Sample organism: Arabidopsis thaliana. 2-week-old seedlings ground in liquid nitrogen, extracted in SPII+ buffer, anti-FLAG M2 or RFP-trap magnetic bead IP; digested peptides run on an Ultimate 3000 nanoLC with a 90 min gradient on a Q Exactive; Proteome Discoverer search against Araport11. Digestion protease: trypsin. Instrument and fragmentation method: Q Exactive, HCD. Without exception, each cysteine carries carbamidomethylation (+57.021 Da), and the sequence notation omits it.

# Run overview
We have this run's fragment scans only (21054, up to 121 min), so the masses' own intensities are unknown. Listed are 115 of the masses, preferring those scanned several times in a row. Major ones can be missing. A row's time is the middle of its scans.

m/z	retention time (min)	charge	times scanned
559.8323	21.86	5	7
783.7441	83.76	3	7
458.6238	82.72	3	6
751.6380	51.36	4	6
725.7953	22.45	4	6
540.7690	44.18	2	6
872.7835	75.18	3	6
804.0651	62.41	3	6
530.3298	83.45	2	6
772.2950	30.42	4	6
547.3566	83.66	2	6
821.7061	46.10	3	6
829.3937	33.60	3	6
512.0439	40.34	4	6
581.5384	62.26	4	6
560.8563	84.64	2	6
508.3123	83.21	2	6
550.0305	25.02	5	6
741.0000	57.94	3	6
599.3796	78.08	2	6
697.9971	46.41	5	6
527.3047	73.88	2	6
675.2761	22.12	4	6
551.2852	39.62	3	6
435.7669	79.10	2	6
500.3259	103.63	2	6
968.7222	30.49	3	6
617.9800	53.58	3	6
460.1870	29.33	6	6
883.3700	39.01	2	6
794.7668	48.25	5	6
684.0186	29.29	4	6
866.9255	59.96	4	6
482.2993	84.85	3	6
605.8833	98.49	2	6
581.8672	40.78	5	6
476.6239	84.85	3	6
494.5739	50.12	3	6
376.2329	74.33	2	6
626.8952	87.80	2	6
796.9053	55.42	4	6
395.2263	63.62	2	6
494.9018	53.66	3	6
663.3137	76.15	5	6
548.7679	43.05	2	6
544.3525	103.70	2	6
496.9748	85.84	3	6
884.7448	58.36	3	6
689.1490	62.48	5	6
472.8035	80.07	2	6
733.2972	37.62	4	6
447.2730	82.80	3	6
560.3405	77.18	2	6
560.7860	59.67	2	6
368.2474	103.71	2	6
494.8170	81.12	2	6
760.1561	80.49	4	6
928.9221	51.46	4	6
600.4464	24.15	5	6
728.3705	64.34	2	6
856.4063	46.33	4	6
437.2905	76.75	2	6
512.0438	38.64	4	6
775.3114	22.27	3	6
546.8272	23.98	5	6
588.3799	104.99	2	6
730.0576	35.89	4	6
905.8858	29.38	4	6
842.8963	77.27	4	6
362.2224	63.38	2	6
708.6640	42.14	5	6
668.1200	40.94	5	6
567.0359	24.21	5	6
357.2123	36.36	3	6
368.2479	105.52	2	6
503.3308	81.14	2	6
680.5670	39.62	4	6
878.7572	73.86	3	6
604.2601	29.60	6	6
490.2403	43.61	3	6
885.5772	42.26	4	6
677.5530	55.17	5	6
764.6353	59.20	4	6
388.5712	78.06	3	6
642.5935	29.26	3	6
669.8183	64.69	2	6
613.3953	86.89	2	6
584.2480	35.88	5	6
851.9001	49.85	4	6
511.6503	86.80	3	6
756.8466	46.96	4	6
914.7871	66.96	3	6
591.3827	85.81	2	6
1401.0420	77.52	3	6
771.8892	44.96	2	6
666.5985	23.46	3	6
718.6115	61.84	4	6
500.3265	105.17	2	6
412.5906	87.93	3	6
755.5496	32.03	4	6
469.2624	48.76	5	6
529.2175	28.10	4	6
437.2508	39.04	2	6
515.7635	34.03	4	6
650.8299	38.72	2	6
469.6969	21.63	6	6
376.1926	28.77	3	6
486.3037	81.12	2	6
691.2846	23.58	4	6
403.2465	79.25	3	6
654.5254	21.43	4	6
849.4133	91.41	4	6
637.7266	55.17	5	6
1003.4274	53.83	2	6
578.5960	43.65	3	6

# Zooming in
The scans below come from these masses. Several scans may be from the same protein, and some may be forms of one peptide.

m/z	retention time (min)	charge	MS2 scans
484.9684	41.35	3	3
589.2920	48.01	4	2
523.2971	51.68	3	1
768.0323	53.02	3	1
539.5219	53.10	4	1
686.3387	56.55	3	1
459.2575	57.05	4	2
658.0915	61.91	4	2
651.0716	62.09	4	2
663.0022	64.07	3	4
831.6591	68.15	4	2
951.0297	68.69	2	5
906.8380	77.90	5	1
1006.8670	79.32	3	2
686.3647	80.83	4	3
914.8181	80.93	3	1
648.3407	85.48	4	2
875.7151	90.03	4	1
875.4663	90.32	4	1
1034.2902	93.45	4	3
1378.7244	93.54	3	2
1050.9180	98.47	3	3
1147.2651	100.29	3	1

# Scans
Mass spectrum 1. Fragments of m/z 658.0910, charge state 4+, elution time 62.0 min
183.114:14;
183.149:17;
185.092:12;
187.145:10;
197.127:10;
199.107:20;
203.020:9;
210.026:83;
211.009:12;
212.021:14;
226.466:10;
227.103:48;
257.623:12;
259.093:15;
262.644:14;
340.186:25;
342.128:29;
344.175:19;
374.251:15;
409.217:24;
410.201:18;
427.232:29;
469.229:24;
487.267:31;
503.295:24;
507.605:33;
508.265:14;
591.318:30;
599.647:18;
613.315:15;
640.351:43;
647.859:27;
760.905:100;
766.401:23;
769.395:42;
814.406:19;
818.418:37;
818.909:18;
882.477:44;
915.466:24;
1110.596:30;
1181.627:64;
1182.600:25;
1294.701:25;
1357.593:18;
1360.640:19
Candidate: QLNAPLEEVDPEIADIIEHEKAR
Estimated probability: 99%
Identified fragments: 374.25 (y3), 503.30 (y4), 640.35 (y5), 769.40 (y6), 882.48 (y7), 1110.60 (y9), 1181.63 (y10), 591.32 (y10^2+), 1294.70 (y11), 647.86 (y11^2+), 760.91 (y13^2+), 507.61 (y13^3+), 818.42 (y14^2+), 427.23 (b4), 766.40 (b7), 409.22 (b4-H2O), 410.20 (b4-NH3), 199.11 (internal PE-CO), 227.10 (internal PE), 259.09 (internal EE), 340.19 (internal PLE), 342.13 (internal DPE), 469.23 (internal PLEE)

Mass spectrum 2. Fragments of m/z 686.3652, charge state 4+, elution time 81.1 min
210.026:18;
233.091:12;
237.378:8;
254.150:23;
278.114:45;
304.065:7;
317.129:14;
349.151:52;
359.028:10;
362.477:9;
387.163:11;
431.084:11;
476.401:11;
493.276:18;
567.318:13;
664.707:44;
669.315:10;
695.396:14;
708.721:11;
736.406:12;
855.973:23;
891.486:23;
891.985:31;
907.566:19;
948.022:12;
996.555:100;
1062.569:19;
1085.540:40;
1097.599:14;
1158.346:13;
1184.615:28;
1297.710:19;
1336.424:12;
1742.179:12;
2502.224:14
Candidate: ASIYNAMPLAGVEKLVAFMKDFQAK
Estimated probability: 90%
Identified fragments: 493.28 (y4), 736.41 (y6), 1085.54 (y9), 1184.62 (y10), 1297.71 (y11), 855.97 (y15^2+), 891.49 (y16^2+), 948.02 (y17^2+), 996.56 (y18^2+), 664.71 (y18^3+), 1097.60 (y20^2+), 254.15 (b3-H2O), 278.11 (internal YN), 317.13 (internal NAM), 349.15 (internal YNA), 567.32 (internal PLAGVE), 891.99 (y16^2+ 13C)

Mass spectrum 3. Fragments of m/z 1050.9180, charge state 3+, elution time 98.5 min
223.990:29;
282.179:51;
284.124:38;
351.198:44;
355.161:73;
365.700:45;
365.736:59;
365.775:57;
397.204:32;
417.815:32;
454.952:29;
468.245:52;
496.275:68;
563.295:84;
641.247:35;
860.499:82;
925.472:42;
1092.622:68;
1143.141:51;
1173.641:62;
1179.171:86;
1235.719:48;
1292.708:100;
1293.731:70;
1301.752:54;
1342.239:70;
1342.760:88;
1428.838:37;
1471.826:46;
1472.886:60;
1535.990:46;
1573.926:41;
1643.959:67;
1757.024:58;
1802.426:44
Candidate: DAPALVDLATGQEILATGIKVVDLLAPYQR
Estimated probability: 90%
Identified fragments: 563.30 (y4), 860.50 (y7), 1173.64 (y10), 1301.75 (y11), 1643.96 (y15), 1757.02 (y16), 1092.62 (y20^2+), 1143.14 (y21^2+), 1292.71 (y24^2+), 1342.24 (y25^2+), 284.12 (b3), 355.16 (b4), 468.25 (b5), 365.70 (y6-NH3^2+), 282.18 (internal PAL), 496.28 (internal PALVD)

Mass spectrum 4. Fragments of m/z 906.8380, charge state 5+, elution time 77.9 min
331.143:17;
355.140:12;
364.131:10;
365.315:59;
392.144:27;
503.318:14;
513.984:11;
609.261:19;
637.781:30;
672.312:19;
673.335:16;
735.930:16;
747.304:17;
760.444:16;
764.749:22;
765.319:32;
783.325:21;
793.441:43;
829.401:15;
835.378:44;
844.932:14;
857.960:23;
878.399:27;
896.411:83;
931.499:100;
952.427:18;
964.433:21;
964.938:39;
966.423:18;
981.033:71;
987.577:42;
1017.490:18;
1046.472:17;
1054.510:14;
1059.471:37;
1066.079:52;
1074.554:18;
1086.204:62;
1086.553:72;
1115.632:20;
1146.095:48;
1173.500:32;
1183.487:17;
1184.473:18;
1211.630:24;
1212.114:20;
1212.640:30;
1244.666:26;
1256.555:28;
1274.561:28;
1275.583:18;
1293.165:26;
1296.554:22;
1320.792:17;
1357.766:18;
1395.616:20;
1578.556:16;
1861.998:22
Candidate: IHDENSSLYNTPPCFGIYMCGLVFEDLLEQGGLKEVEKK
Estimated probability: 99%
Identified fragments: 503.32 (y4), 760.44 (y6), 987.58 (y9), 1115.63 (y10), 1244.67 (y11), 1357.77 (y12), 735.93 (y13^2+), 793.44 (y14^2+), 857.96 (y15^2+), 1862.00 (y16), 931.50 (y16^2+), 981.03 (y17^2+), 1066.08 (y19^2+), 1146.10 (y20^2+), 1211.63 (y21^2+), 1293.17 (y22^2+), 1086.20 (y28^3+), 609.26 (b5), 783.33 (b7), 896.41 (b8), 1059.47 (b9), 1173.50 (b10), 1274.56 (b11), 637.78 (b11^2+), 765.32 (b7-H2O), 878.40 (b8-H2O), 1256.56 (b11-H2O), 964.43 (b17-H2O^2+), 964.94 (b17-NH3^2+), 1046.47 (b18-NH3^2+), 331.14 (internal CGL), 355.14 (internal PPC), 392.14 (internal FED), 672.31 (internal PPCFGI)

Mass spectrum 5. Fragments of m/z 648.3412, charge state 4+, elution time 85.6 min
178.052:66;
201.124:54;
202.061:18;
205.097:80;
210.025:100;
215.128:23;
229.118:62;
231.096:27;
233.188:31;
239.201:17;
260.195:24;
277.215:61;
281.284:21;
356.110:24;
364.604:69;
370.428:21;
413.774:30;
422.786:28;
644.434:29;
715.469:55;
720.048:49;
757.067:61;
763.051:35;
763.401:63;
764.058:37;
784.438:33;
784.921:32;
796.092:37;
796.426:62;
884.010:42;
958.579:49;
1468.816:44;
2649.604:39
Candidate: GFVEEDFAKVAEYFDKAVTIALK
Estimated probability: 90%
Identified fragments: 260.20 (y2), 644.43 (y6), 715.47 (y7), 958.58 (y9), 1468.82 (y13), 784.44 (y14^2+), 884.01 (y16^2+), 720.05 (y19^3+), 796.09 (y21^3+), 205.10 (b2), 413.77 (y8-NH3^2+), 796.43 (y21^3+ 13C)

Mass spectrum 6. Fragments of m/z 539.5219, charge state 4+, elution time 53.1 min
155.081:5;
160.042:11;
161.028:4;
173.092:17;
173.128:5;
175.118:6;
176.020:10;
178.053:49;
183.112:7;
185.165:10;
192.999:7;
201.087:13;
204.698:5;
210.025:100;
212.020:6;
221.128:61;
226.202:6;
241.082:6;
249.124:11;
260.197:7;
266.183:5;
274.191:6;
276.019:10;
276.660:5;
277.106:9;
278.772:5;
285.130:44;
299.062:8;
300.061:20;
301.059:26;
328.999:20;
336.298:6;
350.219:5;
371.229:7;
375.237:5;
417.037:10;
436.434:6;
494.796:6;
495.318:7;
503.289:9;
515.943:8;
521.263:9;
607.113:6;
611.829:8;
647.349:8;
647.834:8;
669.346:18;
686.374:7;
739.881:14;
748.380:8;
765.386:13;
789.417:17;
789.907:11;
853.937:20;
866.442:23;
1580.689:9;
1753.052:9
Candidate: TFAEEVNAAFRDSAEKELK
Estimated probability: 90%
Identified fragments: 260.20 (y2), 611.83 (y10^2+), 647.35 (y11^2+), 739.88 (y13^2+), 789.42 (y14^2+), 853.94 (y15^2+), 249.12 (b2), 371.23 (y3-H2O), 221.13 (a2)

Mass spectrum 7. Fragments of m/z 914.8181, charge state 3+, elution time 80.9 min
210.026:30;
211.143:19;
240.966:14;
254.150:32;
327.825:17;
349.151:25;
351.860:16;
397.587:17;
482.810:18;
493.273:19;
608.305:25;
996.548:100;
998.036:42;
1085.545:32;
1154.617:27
The same neutral mass as scan 2, in a different charge state and at about the same time. The peaks in common include scan 2's y4, y9 and y18^2+.
Candidate: ASIYNAMPLAGVEKLVAFMKDFQAK
Estimated probability: 60%
Runners-up: anything else (confidence 40%)
Identified fragments: 493.27 (y4), 608.31 (y5), 1085.55 (y9), 996.55 (y18^2+), 1154.62 (y21^2+), 254.15 (b3-H2O), 211.14 (internal PL), 349.15 (internal YNA)

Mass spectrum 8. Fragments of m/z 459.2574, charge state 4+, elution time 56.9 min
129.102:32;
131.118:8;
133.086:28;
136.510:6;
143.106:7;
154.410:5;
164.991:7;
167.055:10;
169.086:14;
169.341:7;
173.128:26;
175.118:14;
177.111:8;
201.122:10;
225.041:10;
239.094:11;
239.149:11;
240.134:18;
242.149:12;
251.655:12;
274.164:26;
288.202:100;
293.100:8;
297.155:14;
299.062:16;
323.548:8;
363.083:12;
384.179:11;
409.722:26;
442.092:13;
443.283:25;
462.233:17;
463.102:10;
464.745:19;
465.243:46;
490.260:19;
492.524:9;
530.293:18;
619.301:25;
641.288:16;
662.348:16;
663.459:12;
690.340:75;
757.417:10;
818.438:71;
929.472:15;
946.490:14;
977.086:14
Candidate: GKEFLSIIQKAESDLR
Estimated probability: 99%
Identified fragments: 175.12 (y1), 288.20 (y2), 490.26 (y4), 619.30 (y5), 690.34 (y6), 818.44 (y7), 409.72 (y7^2+), 946.49 (y8), 530.29 (y9^2+), 462.23 (b4), 662.35 (b6), 929.47 (y8-NH3), 464.75 (y8-H2O^2+), 297.16 (b3-H2O), 757.42 (b7-H2O), 173.13 (internal LS-CO), 201.12 (internal LS), 242.15 (internal IQ)

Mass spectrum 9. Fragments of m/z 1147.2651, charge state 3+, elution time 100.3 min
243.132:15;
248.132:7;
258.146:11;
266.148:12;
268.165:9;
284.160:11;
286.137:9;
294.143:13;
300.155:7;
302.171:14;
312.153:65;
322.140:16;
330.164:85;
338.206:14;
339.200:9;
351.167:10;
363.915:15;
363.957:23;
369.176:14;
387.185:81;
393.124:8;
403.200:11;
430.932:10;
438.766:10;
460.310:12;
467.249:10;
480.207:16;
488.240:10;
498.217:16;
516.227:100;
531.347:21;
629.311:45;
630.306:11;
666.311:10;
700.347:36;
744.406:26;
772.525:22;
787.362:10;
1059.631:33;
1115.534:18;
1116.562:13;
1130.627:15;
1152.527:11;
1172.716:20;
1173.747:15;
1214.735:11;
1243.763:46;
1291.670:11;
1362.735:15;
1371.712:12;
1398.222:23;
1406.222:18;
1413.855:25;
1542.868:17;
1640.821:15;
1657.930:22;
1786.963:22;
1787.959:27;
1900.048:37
Candidate: [Acetyl]-STVGELACSYAVM[Oxidation]ILEDEGIAITADKIATLVK
Estimated probability: 90%
Identified fragments: 460.31 (y4), 531.35 (y5), 772.53 (y7), 1059.63 (y10), 1172.72 (y11), 1243.76 (y12), 1413.86 (y14), 1657.93 (y16), 1786.96 (y17), 1900.05 (y18), 1406.22 (y26^2+), 330.16 (b3), 387.19 (b4), 516.23 (b5), 629.31 (b6), 700.35 (b7), 312.15 (b3-H2O), 369.18 (b4-H2O), 498.22 (b5-H2O), 302.17 (a3), 243.13 (internal EL), 286.14 (internal VGE), 300.16 (internal GEL), 322.14 (internal SYA), 1787.96 (y17 13C)

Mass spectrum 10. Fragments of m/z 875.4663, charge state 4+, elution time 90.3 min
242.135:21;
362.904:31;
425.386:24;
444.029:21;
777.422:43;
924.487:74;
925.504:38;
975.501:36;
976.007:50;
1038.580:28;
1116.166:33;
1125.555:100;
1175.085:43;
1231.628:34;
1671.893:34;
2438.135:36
Candidate: ARVGLTGLTVAEYFRDAEGQDVLLFIDNIFR
Estimated probability: 60%
Runners-up: anything else (confidence 40%)
Identified fragments: 777.42 (y6), 924.49 (y7), 975.50 (b18^2+), 1125.56 (b21^2+), 1175.09 (b22^2+), 1231.63 (b23^2+), 976.01 (b18^2+ 13C)

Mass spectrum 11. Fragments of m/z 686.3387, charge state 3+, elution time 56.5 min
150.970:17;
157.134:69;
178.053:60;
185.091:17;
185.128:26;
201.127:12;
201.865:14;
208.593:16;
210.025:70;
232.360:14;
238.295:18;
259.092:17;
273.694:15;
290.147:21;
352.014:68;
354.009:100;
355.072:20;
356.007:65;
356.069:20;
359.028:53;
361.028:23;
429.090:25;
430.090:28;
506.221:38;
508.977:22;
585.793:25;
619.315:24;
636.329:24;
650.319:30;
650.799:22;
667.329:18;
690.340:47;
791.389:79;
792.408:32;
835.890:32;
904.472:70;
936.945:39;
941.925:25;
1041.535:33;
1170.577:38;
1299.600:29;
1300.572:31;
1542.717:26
Candidate: ALTTEEIEEHLTAISERD
Estimated probability: 99%
Identified fragments: 290.15 (y2), 506.22 (y4), 619.32 (y5), 690.34 (y6), 791.39 (y7), 904.47 (y8), 1041.54 (y9), 1170.58 (y10), 585.79 (y10^2+), 1299.60 (y11), 650.32 (y11^2+), 835.89 (y14^2+), 936.95 (y16^2+), 185.13 (b2), 157.13 (a2), 259.09 (internal EE)

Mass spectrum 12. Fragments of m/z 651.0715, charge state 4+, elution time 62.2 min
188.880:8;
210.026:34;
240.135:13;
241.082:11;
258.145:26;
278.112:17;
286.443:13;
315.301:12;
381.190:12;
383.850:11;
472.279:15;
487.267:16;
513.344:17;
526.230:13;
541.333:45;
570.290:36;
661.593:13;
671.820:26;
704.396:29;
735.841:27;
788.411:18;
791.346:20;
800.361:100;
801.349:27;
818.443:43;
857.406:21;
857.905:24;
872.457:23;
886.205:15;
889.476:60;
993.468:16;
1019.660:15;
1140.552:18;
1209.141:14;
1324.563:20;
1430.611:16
Candidate: KADLLYNAIEESN[Deamidated]GFFRCPVEK
Estimated probability: 40%
Runners-up: anything else (confidence 60%)
Identified fragments: 472.28 (y4), 788.41 (y6), 570.29 (y9^2+), 735.84 (y12^2+), 800.36 (y13^2+), 541.33 (b5), 704.40 (b6), 818.44 (b7), 889.48 (b8), 258.15 (y2-H2O), 791.35 (y13-H2O^2+), 872.46 (b8-NH3), 513.34 (a5), 278.11 (internal YN)

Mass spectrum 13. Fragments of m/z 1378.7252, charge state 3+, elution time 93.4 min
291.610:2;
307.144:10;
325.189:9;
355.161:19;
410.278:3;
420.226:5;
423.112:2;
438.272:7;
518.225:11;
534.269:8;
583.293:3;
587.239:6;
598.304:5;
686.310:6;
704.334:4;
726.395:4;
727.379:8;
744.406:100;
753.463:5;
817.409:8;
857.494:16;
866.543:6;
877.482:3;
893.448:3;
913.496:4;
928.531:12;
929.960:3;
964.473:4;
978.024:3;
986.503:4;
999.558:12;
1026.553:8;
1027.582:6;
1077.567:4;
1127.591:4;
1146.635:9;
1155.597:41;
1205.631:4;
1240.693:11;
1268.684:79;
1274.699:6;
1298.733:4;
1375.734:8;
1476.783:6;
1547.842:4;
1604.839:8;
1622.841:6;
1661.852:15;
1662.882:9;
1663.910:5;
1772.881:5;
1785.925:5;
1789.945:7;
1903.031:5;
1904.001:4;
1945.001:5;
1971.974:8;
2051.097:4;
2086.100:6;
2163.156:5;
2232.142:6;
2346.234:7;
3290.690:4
Candidate: AESDLRQLLEIPQEYSVLFLQGGATTQFAALPLNLCK
Estimated probability: 99%
Identified fragments: 307.14 (y2), 420.23 (y3), 534.27 (y4), 744.41 (y6), 857.49 (y7), 928.53 (y8), 999.56 (y9), 1146.64 (y10), 1274.70 (y11), 1375.73 (y12), 1476.78 (y13), 1547.84 (y14), 1604.84 (y15), 1661.85 (y16), 1789.95 (y17), 1903.03 (y18), 2163.16 (y20), 1026.55 (b9), 1155.60 (b10), 1268.68 (b11), 1622.84 (b14), 1785.93 (b15), 893.45 (b15^2+), 1971.97 (b17), 986.50 (b17^2+), 2232.14 (b19), 727.38 (y6-NH3), 1772.88 (y17-NH3), 1240.69 (a11), 325.19 (internal PLN), 355.16 (internal PQE), 438.27 (internal LPLN), 518.23 (internal PQEY), 598.30 (internal PLNLC)

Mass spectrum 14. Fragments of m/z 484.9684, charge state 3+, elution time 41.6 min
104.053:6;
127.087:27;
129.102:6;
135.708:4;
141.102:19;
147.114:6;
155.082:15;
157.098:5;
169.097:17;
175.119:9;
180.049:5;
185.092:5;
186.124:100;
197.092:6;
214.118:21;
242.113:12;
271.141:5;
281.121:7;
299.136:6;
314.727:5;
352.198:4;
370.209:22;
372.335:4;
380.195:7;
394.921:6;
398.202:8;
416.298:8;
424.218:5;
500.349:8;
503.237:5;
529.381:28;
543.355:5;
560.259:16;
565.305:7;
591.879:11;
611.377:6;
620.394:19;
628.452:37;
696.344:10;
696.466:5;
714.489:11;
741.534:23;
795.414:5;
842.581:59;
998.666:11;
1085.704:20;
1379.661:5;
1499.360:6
Candidate: NVGPSGVTIVIIRK
Estimated probability: 99%
Identified fragments: 147.11 (y1), 416.30 (y3), 529.38 (y4), 628.45 (y5), 314.73 (y5^2+), 741.53 (y6), 842.58 (y7), 998.67 (y9), 1085.70 (y10), 543.36 (y10^2+), 591.88 (y11^2+), 394.92 (y11^3+), 620.39 (y12^2+), 214.12 (b2), 271.14 (b3), 129.10 (y1-H2O), 611.38 (y12-H2O^2+), 197.09 (b2-NH3), 186.12 (a2), 127.09 (internal GP-CO), 155.08 (internal GP), 157.10 (internal VG), 185.09 (internal PS), 242.11 (internal GPS), 299.14 (internal GPSG)

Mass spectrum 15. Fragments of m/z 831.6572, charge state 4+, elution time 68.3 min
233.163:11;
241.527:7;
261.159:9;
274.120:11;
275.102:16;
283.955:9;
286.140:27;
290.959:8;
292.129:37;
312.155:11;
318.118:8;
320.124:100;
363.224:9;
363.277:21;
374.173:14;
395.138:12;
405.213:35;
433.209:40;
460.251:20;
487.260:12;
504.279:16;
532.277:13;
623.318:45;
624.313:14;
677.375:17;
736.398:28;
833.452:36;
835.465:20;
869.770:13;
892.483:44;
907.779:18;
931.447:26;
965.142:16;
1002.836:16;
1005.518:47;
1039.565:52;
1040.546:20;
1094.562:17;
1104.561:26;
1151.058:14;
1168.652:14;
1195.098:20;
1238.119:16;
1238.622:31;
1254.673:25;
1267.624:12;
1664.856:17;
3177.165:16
Candidate: N[Deamidated]GFLVADMSSNFCSKPVDVSKFGVIYGGAQK
Estimated probability: 85%
Runners-up: anything else (confidence 15%)
Identified fragments: 460.25 (y5), 623.32 (y6), 312.16 (y6^2+), 736.40 (y7), 835.47 (y8), 892.48 (y9), 1039.57 (y10), 1254.67 (y12), 677.38 (y13^2+), 1238.12 (y23^2+), 907.78 (y25^3+), 931.45 (y26^3+), 320.12 (b3), 433.21 (b4), 532.28 (b5), 292.13 (a3), 405.21 (a4), 504.28 (a5), 233.16 (internal FL-CO), 261.16 (internal FL), 286.14 (internal VAD), 395.14 (internal FCS), 1238.62 (y23^2+ 13C)

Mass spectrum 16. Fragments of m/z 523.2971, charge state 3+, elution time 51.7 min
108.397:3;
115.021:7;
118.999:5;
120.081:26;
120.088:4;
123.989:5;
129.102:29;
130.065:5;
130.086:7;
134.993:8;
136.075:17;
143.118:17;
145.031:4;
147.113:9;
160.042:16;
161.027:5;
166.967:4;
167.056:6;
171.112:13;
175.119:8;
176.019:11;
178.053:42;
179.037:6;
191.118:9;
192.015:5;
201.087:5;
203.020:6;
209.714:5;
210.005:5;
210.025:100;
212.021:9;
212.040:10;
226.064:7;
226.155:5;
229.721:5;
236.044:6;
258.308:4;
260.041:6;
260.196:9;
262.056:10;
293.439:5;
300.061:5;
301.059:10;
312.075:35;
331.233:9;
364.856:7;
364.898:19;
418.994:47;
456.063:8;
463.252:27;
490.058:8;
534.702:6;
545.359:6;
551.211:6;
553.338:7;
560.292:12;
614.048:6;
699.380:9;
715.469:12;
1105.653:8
Candidate: VAEYFDKAVTIALK
Estimated probability: 99%
Identified fragments: 147.11 (y1), 260.20 (y2), 331.23 (y3), 545.36 (y5), 715.47 (y7), 1105.65 (y10), 553.34 (y10^2+), 699.38 (y12^2+), 171.11 (b2), 129.10 (y1-H2O), 130.09 (y1-NH3), 143.12 (a2), 120.08 (imm F), 136.08 (imm Y)

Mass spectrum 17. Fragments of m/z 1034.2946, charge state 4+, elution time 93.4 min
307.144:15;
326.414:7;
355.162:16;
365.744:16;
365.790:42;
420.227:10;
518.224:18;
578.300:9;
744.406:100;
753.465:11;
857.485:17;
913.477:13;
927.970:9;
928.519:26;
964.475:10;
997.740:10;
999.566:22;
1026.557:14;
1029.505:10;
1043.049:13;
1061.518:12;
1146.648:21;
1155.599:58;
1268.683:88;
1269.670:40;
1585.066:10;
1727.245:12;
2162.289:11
Same neutral mass as scan 13, at another charge and at about the same time. The peaks in common include scan 13's b11, y2, y3, y6, y7, y8, y9 and y10.
Candidate: AESDLRQLLEIPQEYSVLFLQGGATTQFAALPLNLCK
Estimated probability: 90%
Identified fragments: 307.14 (y2), 420.23 (y3), 744.41 (y6), 857.49 (y7), 928.52 (y8), 999.57 (y9), 1146.65 (y10), 913.48 (b8), 1026.56 (b9), 1155.60 (b10), 578.30 (b10^2+), 1268.68 (b11), 1043.05 (b18^2+), 927.97 (b16-H2O^2+), 355.16 (internal PQE), 518.22 (internal PQEY)

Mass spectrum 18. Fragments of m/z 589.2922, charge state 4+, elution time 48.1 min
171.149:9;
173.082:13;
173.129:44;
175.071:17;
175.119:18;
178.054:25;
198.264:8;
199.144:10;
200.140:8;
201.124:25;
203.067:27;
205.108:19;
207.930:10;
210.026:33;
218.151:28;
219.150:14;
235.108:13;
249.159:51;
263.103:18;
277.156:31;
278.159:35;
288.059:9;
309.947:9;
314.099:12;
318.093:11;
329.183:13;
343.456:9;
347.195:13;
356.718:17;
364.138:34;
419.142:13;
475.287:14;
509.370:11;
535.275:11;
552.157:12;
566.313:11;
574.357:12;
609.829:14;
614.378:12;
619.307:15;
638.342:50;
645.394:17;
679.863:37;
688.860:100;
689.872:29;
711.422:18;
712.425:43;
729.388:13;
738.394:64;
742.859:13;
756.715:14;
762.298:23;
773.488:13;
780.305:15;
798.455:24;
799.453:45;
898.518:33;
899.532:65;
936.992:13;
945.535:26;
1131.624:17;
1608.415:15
Candidate: SDDTVDFVVTGSWGDKAVKEAK
Estimated probability: 99%
Identified fragments: 218.15 (y2), 347.20 (y3), 475.29 (y4), 574.36 (y5), 645.39 (y6), 773.49 (y7), 945.54 (y9), 1131.62 (y10), 566.31 (y10^2+), 609.83 (y11^2+), 638.34 (y12^2+), 688.86 (y13^2+), 738.39 (y14^2+), 203.07 (b2), 318.09 (b3), 419.14 (b4), 780.31 (b7), 200.14 (y2-H2O), 201.12 (y2-NH3), 329.18 (y3-H2O), 679.86 (y13-H2O^2+), 729.39 (y14-H2O^2+), 762.30 (b7-H2O), 175.07 (a2), 171.15 (internal VV-CO), 199.14 (internal VV), 235.11 (internal DF-CO), 263.10 (internal DF)

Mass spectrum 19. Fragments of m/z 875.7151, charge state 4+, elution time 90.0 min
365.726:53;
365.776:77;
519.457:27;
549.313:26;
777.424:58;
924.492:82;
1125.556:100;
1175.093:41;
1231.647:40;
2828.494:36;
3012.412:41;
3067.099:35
Candidate: ARVGLTGLTVAEYFRDAEGQDVLLFIDNIFR as its M+1 isotope
Estimated probability: 60%
Runners-up: anything else (confidence 40%)
Identified fragments: 549.31 (y4), 777.42 (y6), 924.49 (y7), 1125.56 (b21^2+), 1175.09 (b22^2+)

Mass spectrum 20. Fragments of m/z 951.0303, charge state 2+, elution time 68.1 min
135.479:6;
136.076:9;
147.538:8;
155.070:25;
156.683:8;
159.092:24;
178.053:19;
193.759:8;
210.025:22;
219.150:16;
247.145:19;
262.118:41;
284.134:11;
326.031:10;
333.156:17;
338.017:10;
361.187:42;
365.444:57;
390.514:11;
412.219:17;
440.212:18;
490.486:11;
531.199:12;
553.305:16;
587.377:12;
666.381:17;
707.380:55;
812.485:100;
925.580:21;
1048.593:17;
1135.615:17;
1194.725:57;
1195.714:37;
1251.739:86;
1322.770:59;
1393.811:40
Candidate: VFNFAAGPATLPENVLLK
Estimated probability: 90%
Identified fragments: 812.49 (y7), 925.58 (y8), 1194.73 (y11), 1251.74 (y12), 1322.77 (y13), 1393.81 (y14), 247.15 (b2), 361.19 (b3), 219.15 (a2), 262.12 (internal FN), 333.16 (internal NFA), 440.21 (internal PENV), 553.31 (internal PENVL), 666.38 (internal PENVLL)

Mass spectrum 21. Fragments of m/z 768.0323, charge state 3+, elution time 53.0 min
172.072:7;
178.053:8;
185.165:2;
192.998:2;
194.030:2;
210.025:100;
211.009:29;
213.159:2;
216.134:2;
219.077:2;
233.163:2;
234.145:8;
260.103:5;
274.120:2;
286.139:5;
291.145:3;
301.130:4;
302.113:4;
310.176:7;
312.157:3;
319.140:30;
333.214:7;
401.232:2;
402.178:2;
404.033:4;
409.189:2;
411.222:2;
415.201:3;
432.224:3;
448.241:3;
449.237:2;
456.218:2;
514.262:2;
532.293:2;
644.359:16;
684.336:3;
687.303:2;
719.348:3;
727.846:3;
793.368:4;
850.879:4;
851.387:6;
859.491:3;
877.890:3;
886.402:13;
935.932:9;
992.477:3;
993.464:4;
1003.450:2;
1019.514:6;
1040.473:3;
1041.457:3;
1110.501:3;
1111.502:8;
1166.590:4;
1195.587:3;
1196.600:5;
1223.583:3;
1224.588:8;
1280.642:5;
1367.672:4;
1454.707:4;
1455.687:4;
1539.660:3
Candidate: NGFLVADMSSNFCSKPVDVSK
Estimated probability: 99%
Identified fragments: 234.15 (y2), 333.21 (y3), 448.24 (y4), 644.36 (y6), 859.49 (y8), 1019.51 (y9), 1166.59 (y10), 1280.64 (y11), 1367.67 (y12), 684.34 (y12^2+), 1454.71 (y13), 727.85 (y13^2+), 793.37 (y14^2+), 850.88 (y15^2+), 886.40 (y16^2+), 935.93 (y17^2+), 992.48 (y18^2+), 172.07 (b2), 319.14 (b3), 432.22 (b4), 216.13 (y2-H2O), 719.35 (y13-NH3^2+), 877.89 (y16-NH3^2+), 301.13 (b3-H2O), 302.11 (b3-NH3), 415.20 (b4-NH3), 514.26 (b5-NH3), 291.15 (a3), 185.17 (internal LV-CO), 213.16 (internal LV), 219.08 (internal MS), 286.14 (internal VAD), 312.16 (internal PVD), 411.22 (internal PVDV), 851.39 (y15^2+ 13C)

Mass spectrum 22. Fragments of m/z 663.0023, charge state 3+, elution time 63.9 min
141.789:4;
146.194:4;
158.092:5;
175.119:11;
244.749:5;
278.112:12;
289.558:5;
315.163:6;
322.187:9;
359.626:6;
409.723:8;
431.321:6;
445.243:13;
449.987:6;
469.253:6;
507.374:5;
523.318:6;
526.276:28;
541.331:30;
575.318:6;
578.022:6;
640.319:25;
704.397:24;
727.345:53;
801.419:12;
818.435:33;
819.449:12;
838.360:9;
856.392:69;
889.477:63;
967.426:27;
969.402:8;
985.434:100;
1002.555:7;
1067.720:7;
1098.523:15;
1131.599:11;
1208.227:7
Candidate: KADLLYNAIEESNGFFR
Estimated probability: 99%
Identified fragments: 175.12 (y1), 322.19 (y2), 469.25 (y3), 526.28 (y4), 640.32 (y5), 727.35 (y6), 856.39 (y7), 985.43 (y8), 1098.52 (y9), 315.16 (b3), 541.33 (b5), 704.40 (b6), 818.44 (b7), 409.72 (b7^2+), 889.48 (b8), 445.24 (b8^2+), 1002.56 (b9), 1131.60 (b10), 158.09 (y1-NH3), 967.43 (y8-H2O), 523.32 (b5-H2O), 801.42 (b7-NH3), 278.11 (internal YN)

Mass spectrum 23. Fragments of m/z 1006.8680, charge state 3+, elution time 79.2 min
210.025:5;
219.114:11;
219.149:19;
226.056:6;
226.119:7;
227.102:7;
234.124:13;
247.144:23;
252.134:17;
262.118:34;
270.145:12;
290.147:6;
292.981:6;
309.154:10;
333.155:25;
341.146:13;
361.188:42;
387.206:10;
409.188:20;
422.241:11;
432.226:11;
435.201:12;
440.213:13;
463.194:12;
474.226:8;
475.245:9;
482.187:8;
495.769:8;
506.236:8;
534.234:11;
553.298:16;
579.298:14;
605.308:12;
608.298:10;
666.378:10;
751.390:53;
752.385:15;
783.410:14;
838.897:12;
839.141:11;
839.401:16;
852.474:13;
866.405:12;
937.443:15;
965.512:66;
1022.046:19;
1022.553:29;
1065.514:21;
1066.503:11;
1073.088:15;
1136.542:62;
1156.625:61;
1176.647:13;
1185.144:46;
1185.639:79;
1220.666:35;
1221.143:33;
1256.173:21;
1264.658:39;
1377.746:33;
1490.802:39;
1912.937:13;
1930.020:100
Against scan 20, this peptide measures about 1117.54 Da heavier. Shared peaks include scan 20's b2 and b3. Shifted by that mass: that scan's y7 to 1930.02 (y16 here).
Candidate: VFNFAAGPATLPENVLLKAQADLYNWR
Estimated probability: 99%
Identified fragments: 475.25 (y3), 751.39 (y5), 866.41 (y6), 937.44 (y7), 1065.51 (y8), 1136.54 (y9), 1264.66 (y10), 1377.75 (y11), 1490.80 (y12), 852.47 (y14^2+), 1930.02 (y16), 965.51 (y16^2+), 1022.05 (y17^2+), 1156.63 (y20^2+), 1185.14 (y21^2+), 1220.67 (y22^2+), 1256.17 (y23^2+), 247.14 (b2), 361.19 (b3), 579.30 (b5), 219.15 (a2), 219.11 (internal FA), 226.12 (internal AGP), 227.10 (internal PE), 234.12 (internal FN-CO), 252.13 (internal PAT-H2O), 262.12 (internal FN), 270.15 (internal PAT), 333.16 (internal NFA), 341.15 (internal PEN), 409.19 (internal FNF), 440.21 (internal PENV), 553.30 (internal PENVL), 666.38 (internal PENVLL), 1022.55 (y17^2+ 13C), 1185.64 (y21^2+ 13C)

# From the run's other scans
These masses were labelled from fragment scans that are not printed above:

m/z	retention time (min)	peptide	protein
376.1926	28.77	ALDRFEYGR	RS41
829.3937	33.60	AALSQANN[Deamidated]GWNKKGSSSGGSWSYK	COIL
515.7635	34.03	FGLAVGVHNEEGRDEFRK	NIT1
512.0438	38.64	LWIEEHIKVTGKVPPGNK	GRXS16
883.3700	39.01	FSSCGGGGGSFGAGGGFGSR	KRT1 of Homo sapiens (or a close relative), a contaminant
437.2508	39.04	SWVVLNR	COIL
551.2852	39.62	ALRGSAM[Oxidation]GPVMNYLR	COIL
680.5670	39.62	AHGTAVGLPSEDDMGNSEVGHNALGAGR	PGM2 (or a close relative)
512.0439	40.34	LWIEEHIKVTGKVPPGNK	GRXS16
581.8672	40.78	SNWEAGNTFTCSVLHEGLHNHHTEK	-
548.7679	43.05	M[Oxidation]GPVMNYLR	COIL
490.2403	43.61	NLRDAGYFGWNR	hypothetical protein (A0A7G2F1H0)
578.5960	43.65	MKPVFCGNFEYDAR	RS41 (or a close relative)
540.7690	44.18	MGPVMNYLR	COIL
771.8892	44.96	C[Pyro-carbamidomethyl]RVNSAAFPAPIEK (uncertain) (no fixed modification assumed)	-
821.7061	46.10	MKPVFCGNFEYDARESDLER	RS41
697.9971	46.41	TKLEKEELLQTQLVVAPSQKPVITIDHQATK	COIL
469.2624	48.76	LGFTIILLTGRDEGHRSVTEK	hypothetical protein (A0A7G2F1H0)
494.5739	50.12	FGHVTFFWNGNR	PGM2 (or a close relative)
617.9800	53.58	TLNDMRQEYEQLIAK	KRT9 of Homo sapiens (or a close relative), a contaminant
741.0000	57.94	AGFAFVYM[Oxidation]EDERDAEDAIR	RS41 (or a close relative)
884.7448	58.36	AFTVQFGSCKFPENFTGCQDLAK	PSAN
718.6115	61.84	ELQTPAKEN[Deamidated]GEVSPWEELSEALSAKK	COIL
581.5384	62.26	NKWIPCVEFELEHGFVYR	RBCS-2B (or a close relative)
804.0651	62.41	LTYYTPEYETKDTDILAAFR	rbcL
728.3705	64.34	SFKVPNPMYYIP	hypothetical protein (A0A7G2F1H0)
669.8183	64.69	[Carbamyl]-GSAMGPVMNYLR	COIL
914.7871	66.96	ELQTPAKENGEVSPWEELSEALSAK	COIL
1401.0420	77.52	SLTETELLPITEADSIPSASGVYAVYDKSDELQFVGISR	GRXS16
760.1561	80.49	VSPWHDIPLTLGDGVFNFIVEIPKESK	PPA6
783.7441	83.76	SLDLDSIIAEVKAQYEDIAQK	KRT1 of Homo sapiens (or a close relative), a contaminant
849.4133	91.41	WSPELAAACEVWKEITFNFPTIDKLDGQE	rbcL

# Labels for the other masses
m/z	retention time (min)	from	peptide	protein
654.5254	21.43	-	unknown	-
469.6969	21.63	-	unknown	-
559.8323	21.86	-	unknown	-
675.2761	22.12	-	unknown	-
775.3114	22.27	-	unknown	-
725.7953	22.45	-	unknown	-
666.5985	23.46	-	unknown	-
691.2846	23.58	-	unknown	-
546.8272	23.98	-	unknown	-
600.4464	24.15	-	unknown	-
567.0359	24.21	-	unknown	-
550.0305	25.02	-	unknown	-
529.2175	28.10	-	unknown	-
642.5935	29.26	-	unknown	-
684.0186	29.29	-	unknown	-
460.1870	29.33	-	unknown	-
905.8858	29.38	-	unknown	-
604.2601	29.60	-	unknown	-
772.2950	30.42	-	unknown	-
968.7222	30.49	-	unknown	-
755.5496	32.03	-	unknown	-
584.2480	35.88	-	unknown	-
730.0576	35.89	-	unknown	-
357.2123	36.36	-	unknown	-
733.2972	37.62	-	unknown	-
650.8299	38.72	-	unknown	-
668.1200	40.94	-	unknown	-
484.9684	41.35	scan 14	NVGPSGVTIVIIRK	PSAT1 (or a close relative)
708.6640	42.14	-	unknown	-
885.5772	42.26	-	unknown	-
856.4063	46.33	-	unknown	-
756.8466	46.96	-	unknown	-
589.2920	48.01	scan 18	SDDTVDFVVTGSWGDKAVKEAK	PSAT1
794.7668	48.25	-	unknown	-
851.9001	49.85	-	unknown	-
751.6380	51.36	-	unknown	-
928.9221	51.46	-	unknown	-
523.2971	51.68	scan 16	VAEYFDKAVTIALK	SHM1
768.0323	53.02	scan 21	NGFLVADMSSNFCSKPVDVSK	PSAT1
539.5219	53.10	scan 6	TFAEEVNAAFRDSAEKELK	GAPA1
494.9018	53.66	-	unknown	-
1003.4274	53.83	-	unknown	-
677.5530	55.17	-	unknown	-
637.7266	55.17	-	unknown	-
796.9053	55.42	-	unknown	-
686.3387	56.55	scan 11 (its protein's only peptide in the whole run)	ALTTEEIEEHLTAISERD	PAA1 (rests on one peptide)
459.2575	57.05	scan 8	GKEFLSIIQKAESDLR	PSAT1 (or a close relative)
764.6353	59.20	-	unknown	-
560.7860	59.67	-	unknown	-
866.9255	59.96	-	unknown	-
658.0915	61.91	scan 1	QLNAPLEEVDPEIADIIEHEKAR	SHM1
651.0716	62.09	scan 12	KADLLYNAIEESN[Deamidated]GFFRCPVEK (only a guess)	PSAT1, if the peptide is right
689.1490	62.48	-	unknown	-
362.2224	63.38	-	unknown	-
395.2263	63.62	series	probably a PEG-type polymer or detergent, one of a series 44.026 Da apart in neutral mass	-
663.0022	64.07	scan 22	KADLLYNAIEESNGFFR	PSAT1
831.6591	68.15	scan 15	N[Deamidated]GFLVADMSSNFCSKPVDVSKFGVIYGGAQK	PSAT1
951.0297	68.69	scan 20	VFNFAAGPATLPENVLLK	PSAT1
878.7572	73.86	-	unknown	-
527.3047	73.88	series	probably a PEG-type polymer or detergent, one of a series 44.026 Da apart in neutral mass	-
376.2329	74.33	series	probably a PEG-type polymer or detergent, one of a series 44.026 Da apart in neutral mass	-
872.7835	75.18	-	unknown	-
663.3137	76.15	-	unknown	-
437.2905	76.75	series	probably a PEG-type polymer or detergent, one of a series 44.026 Da apart in neutral mass	-
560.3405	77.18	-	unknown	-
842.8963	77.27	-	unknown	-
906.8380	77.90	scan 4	IHDENSSLYNTPPCFGIYMCGLVFEDLLEQGGLKEVEKK	PSAT1
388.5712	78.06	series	probably a PEG-type polymer or detergent, one of a series 44.026 Da apart in neutral mass	-
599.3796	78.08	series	probably a PEG-type polymer or detergent, one of a series 44.026 Da apart in neutral mass	-
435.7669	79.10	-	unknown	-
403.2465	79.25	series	probably a PEG-type polymer or detergent, one of a series 44.026 Da apart in neutral mass	-
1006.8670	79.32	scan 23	VFNFAAGPATLPENVLLKAQADLYNWR	PSAT1
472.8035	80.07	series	probably a PEG-type polymer or detergent, one of a series 44.026 Da apart in neutral mass	-
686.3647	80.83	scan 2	ASIYNAMPLAGVEKLVAFMKDFQAK	PSAT1
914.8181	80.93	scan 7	ASIYNAMPLAGVEKLVAFMKDFQAK (uncertain)	PSAT1, if the peptide is right
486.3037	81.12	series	probably a PEG-type polymer or detergent, one of a series 44.026 Da apart in neutral mass	-
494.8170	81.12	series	probably a PEG-type polymer or detergent, one of a series 44.026 Da apart in neutral mass	-
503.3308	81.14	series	probably a PEG-type polymer or detergent, one of a series 44.026 Da apart in neutral mass	-
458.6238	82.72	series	probably a PEG-type polymer or detergent, one of a series 44.026 Da apart in neutral mass	-
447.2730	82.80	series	probably a PEG-type polymer or detergent, one of a series 44.026 Da apart in neutral mass	-
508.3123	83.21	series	probably a PEG-type polymer or detergent, one of a series 44.026 Da apart in neutral mass	-
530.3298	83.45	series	probably a PEG-type polymer or detergent, one of a series 44.026 Da apart in neutral mass	-
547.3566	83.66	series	probably a PEG-type polymer or detergent, one of a series 44.026 Da apart in neutral mass	-
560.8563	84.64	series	probably a PEG-type polymer or detergent, one of a series 44.026 Da apart in neutral mass	-
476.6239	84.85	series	probably a PEG-type polymer or detergent, one of a series 44.026 Da apart in neutral mass	-
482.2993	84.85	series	probably a PEG-type polymer or detergent, one of a series 44.026 Da apart in neutral mass	-
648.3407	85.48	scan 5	GFVEEDFAKVAEYFDKAVTIALK	SHM1
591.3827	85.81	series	probably a PEG-type polymer or detergent, one of a series 44.026 Da apart in neutral mass	-
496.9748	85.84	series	probably a PEG-type polymer or detergent, one of a series 44.026 Da apart in neutral mass	-
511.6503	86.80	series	probably a PEG-type polymer or detergent, one of a series 44.026 Da apart in neutral mass	-
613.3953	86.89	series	probably a PEG-type polymer or detergent, one of a series 44.026 Da apart in neutral mass	-
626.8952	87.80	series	probably a PEG-type polymer or detergent, one of a series 44.026 Da apart in neutral mass	-
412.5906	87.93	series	probably a PEG-type polymer or detergent, one of a series 44.026 Da apart in neutral mass	-
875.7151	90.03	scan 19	ARVGLTGLTVAEYFRDAEGQDVLLFIDNIFR as its M+1 isotope (uncertain)	At5g08670 (or a close relative), if the peptide is right
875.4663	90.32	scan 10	ARVGLTGLTVAEYFRDAEGQDVLLFIDNIFR (uncertain)	At5g08670 (or a close relative), if the peptide is right
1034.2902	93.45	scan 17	AESDLRQLLEIPQEYSVLFLQGGATTQFAALPLNLCK	PSAT1
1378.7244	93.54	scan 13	AESDLRQLLEIPQEYSVLFLQGGATTQFAALPLNLCK	PSAT1
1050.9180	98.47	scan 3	DAPALVDLATGQEILATGIKVVDLLAPYQR	At5g08670 (or a close relative)
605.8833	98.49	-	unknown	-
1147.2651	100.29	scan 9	[Acetyl]-STVGELACSYAVM[Oxidation]ILEDEGIAITADKIATLVK	Pyruvate dehydrogenase E1 component subunit alpha (A0A7G2DRX4) (or a close relative)
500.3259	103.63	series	probably a PEG-type polymer or detergent, one of a series 44.026 Da apart in neutral mass	-
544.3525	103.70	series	probably a PEG-type polymer or detergent, one of a series 44.026 Da apart in neutral mass	-
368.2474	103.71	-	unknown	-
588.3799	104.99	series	probably a PEG-type polymer or detergent, one of a series 44.026 Da apart in neutral mass	-
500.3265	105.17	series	probably a PEG-type polymer or detergent, one of a series 44.026 Da apart in neutral mass	-
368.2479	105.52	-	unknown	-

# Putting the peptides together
- Scans 1, 5 and 16: 3 peptides of Serine hydroxymethyltransferase 1, mitochondrial (SHM1, Q9SZJ5). These scans cover residues 50-72 and 440-462 of its 517 residues.
- Scans 2, 4, 8, 13, 14, 15, 17, 18, 20, 21, 22 and 23: 11 peptides of Phosphoserine aminotransferase 1, chloroplastic (PSAT1, Q96255). These scans cover residues 73-99, 112-180, 235-279, 297-335, 339-355 and 404-428 of its 430 residues. 2 of the peptides could also come from a close relative. Scans 7 and 12 may belong here too.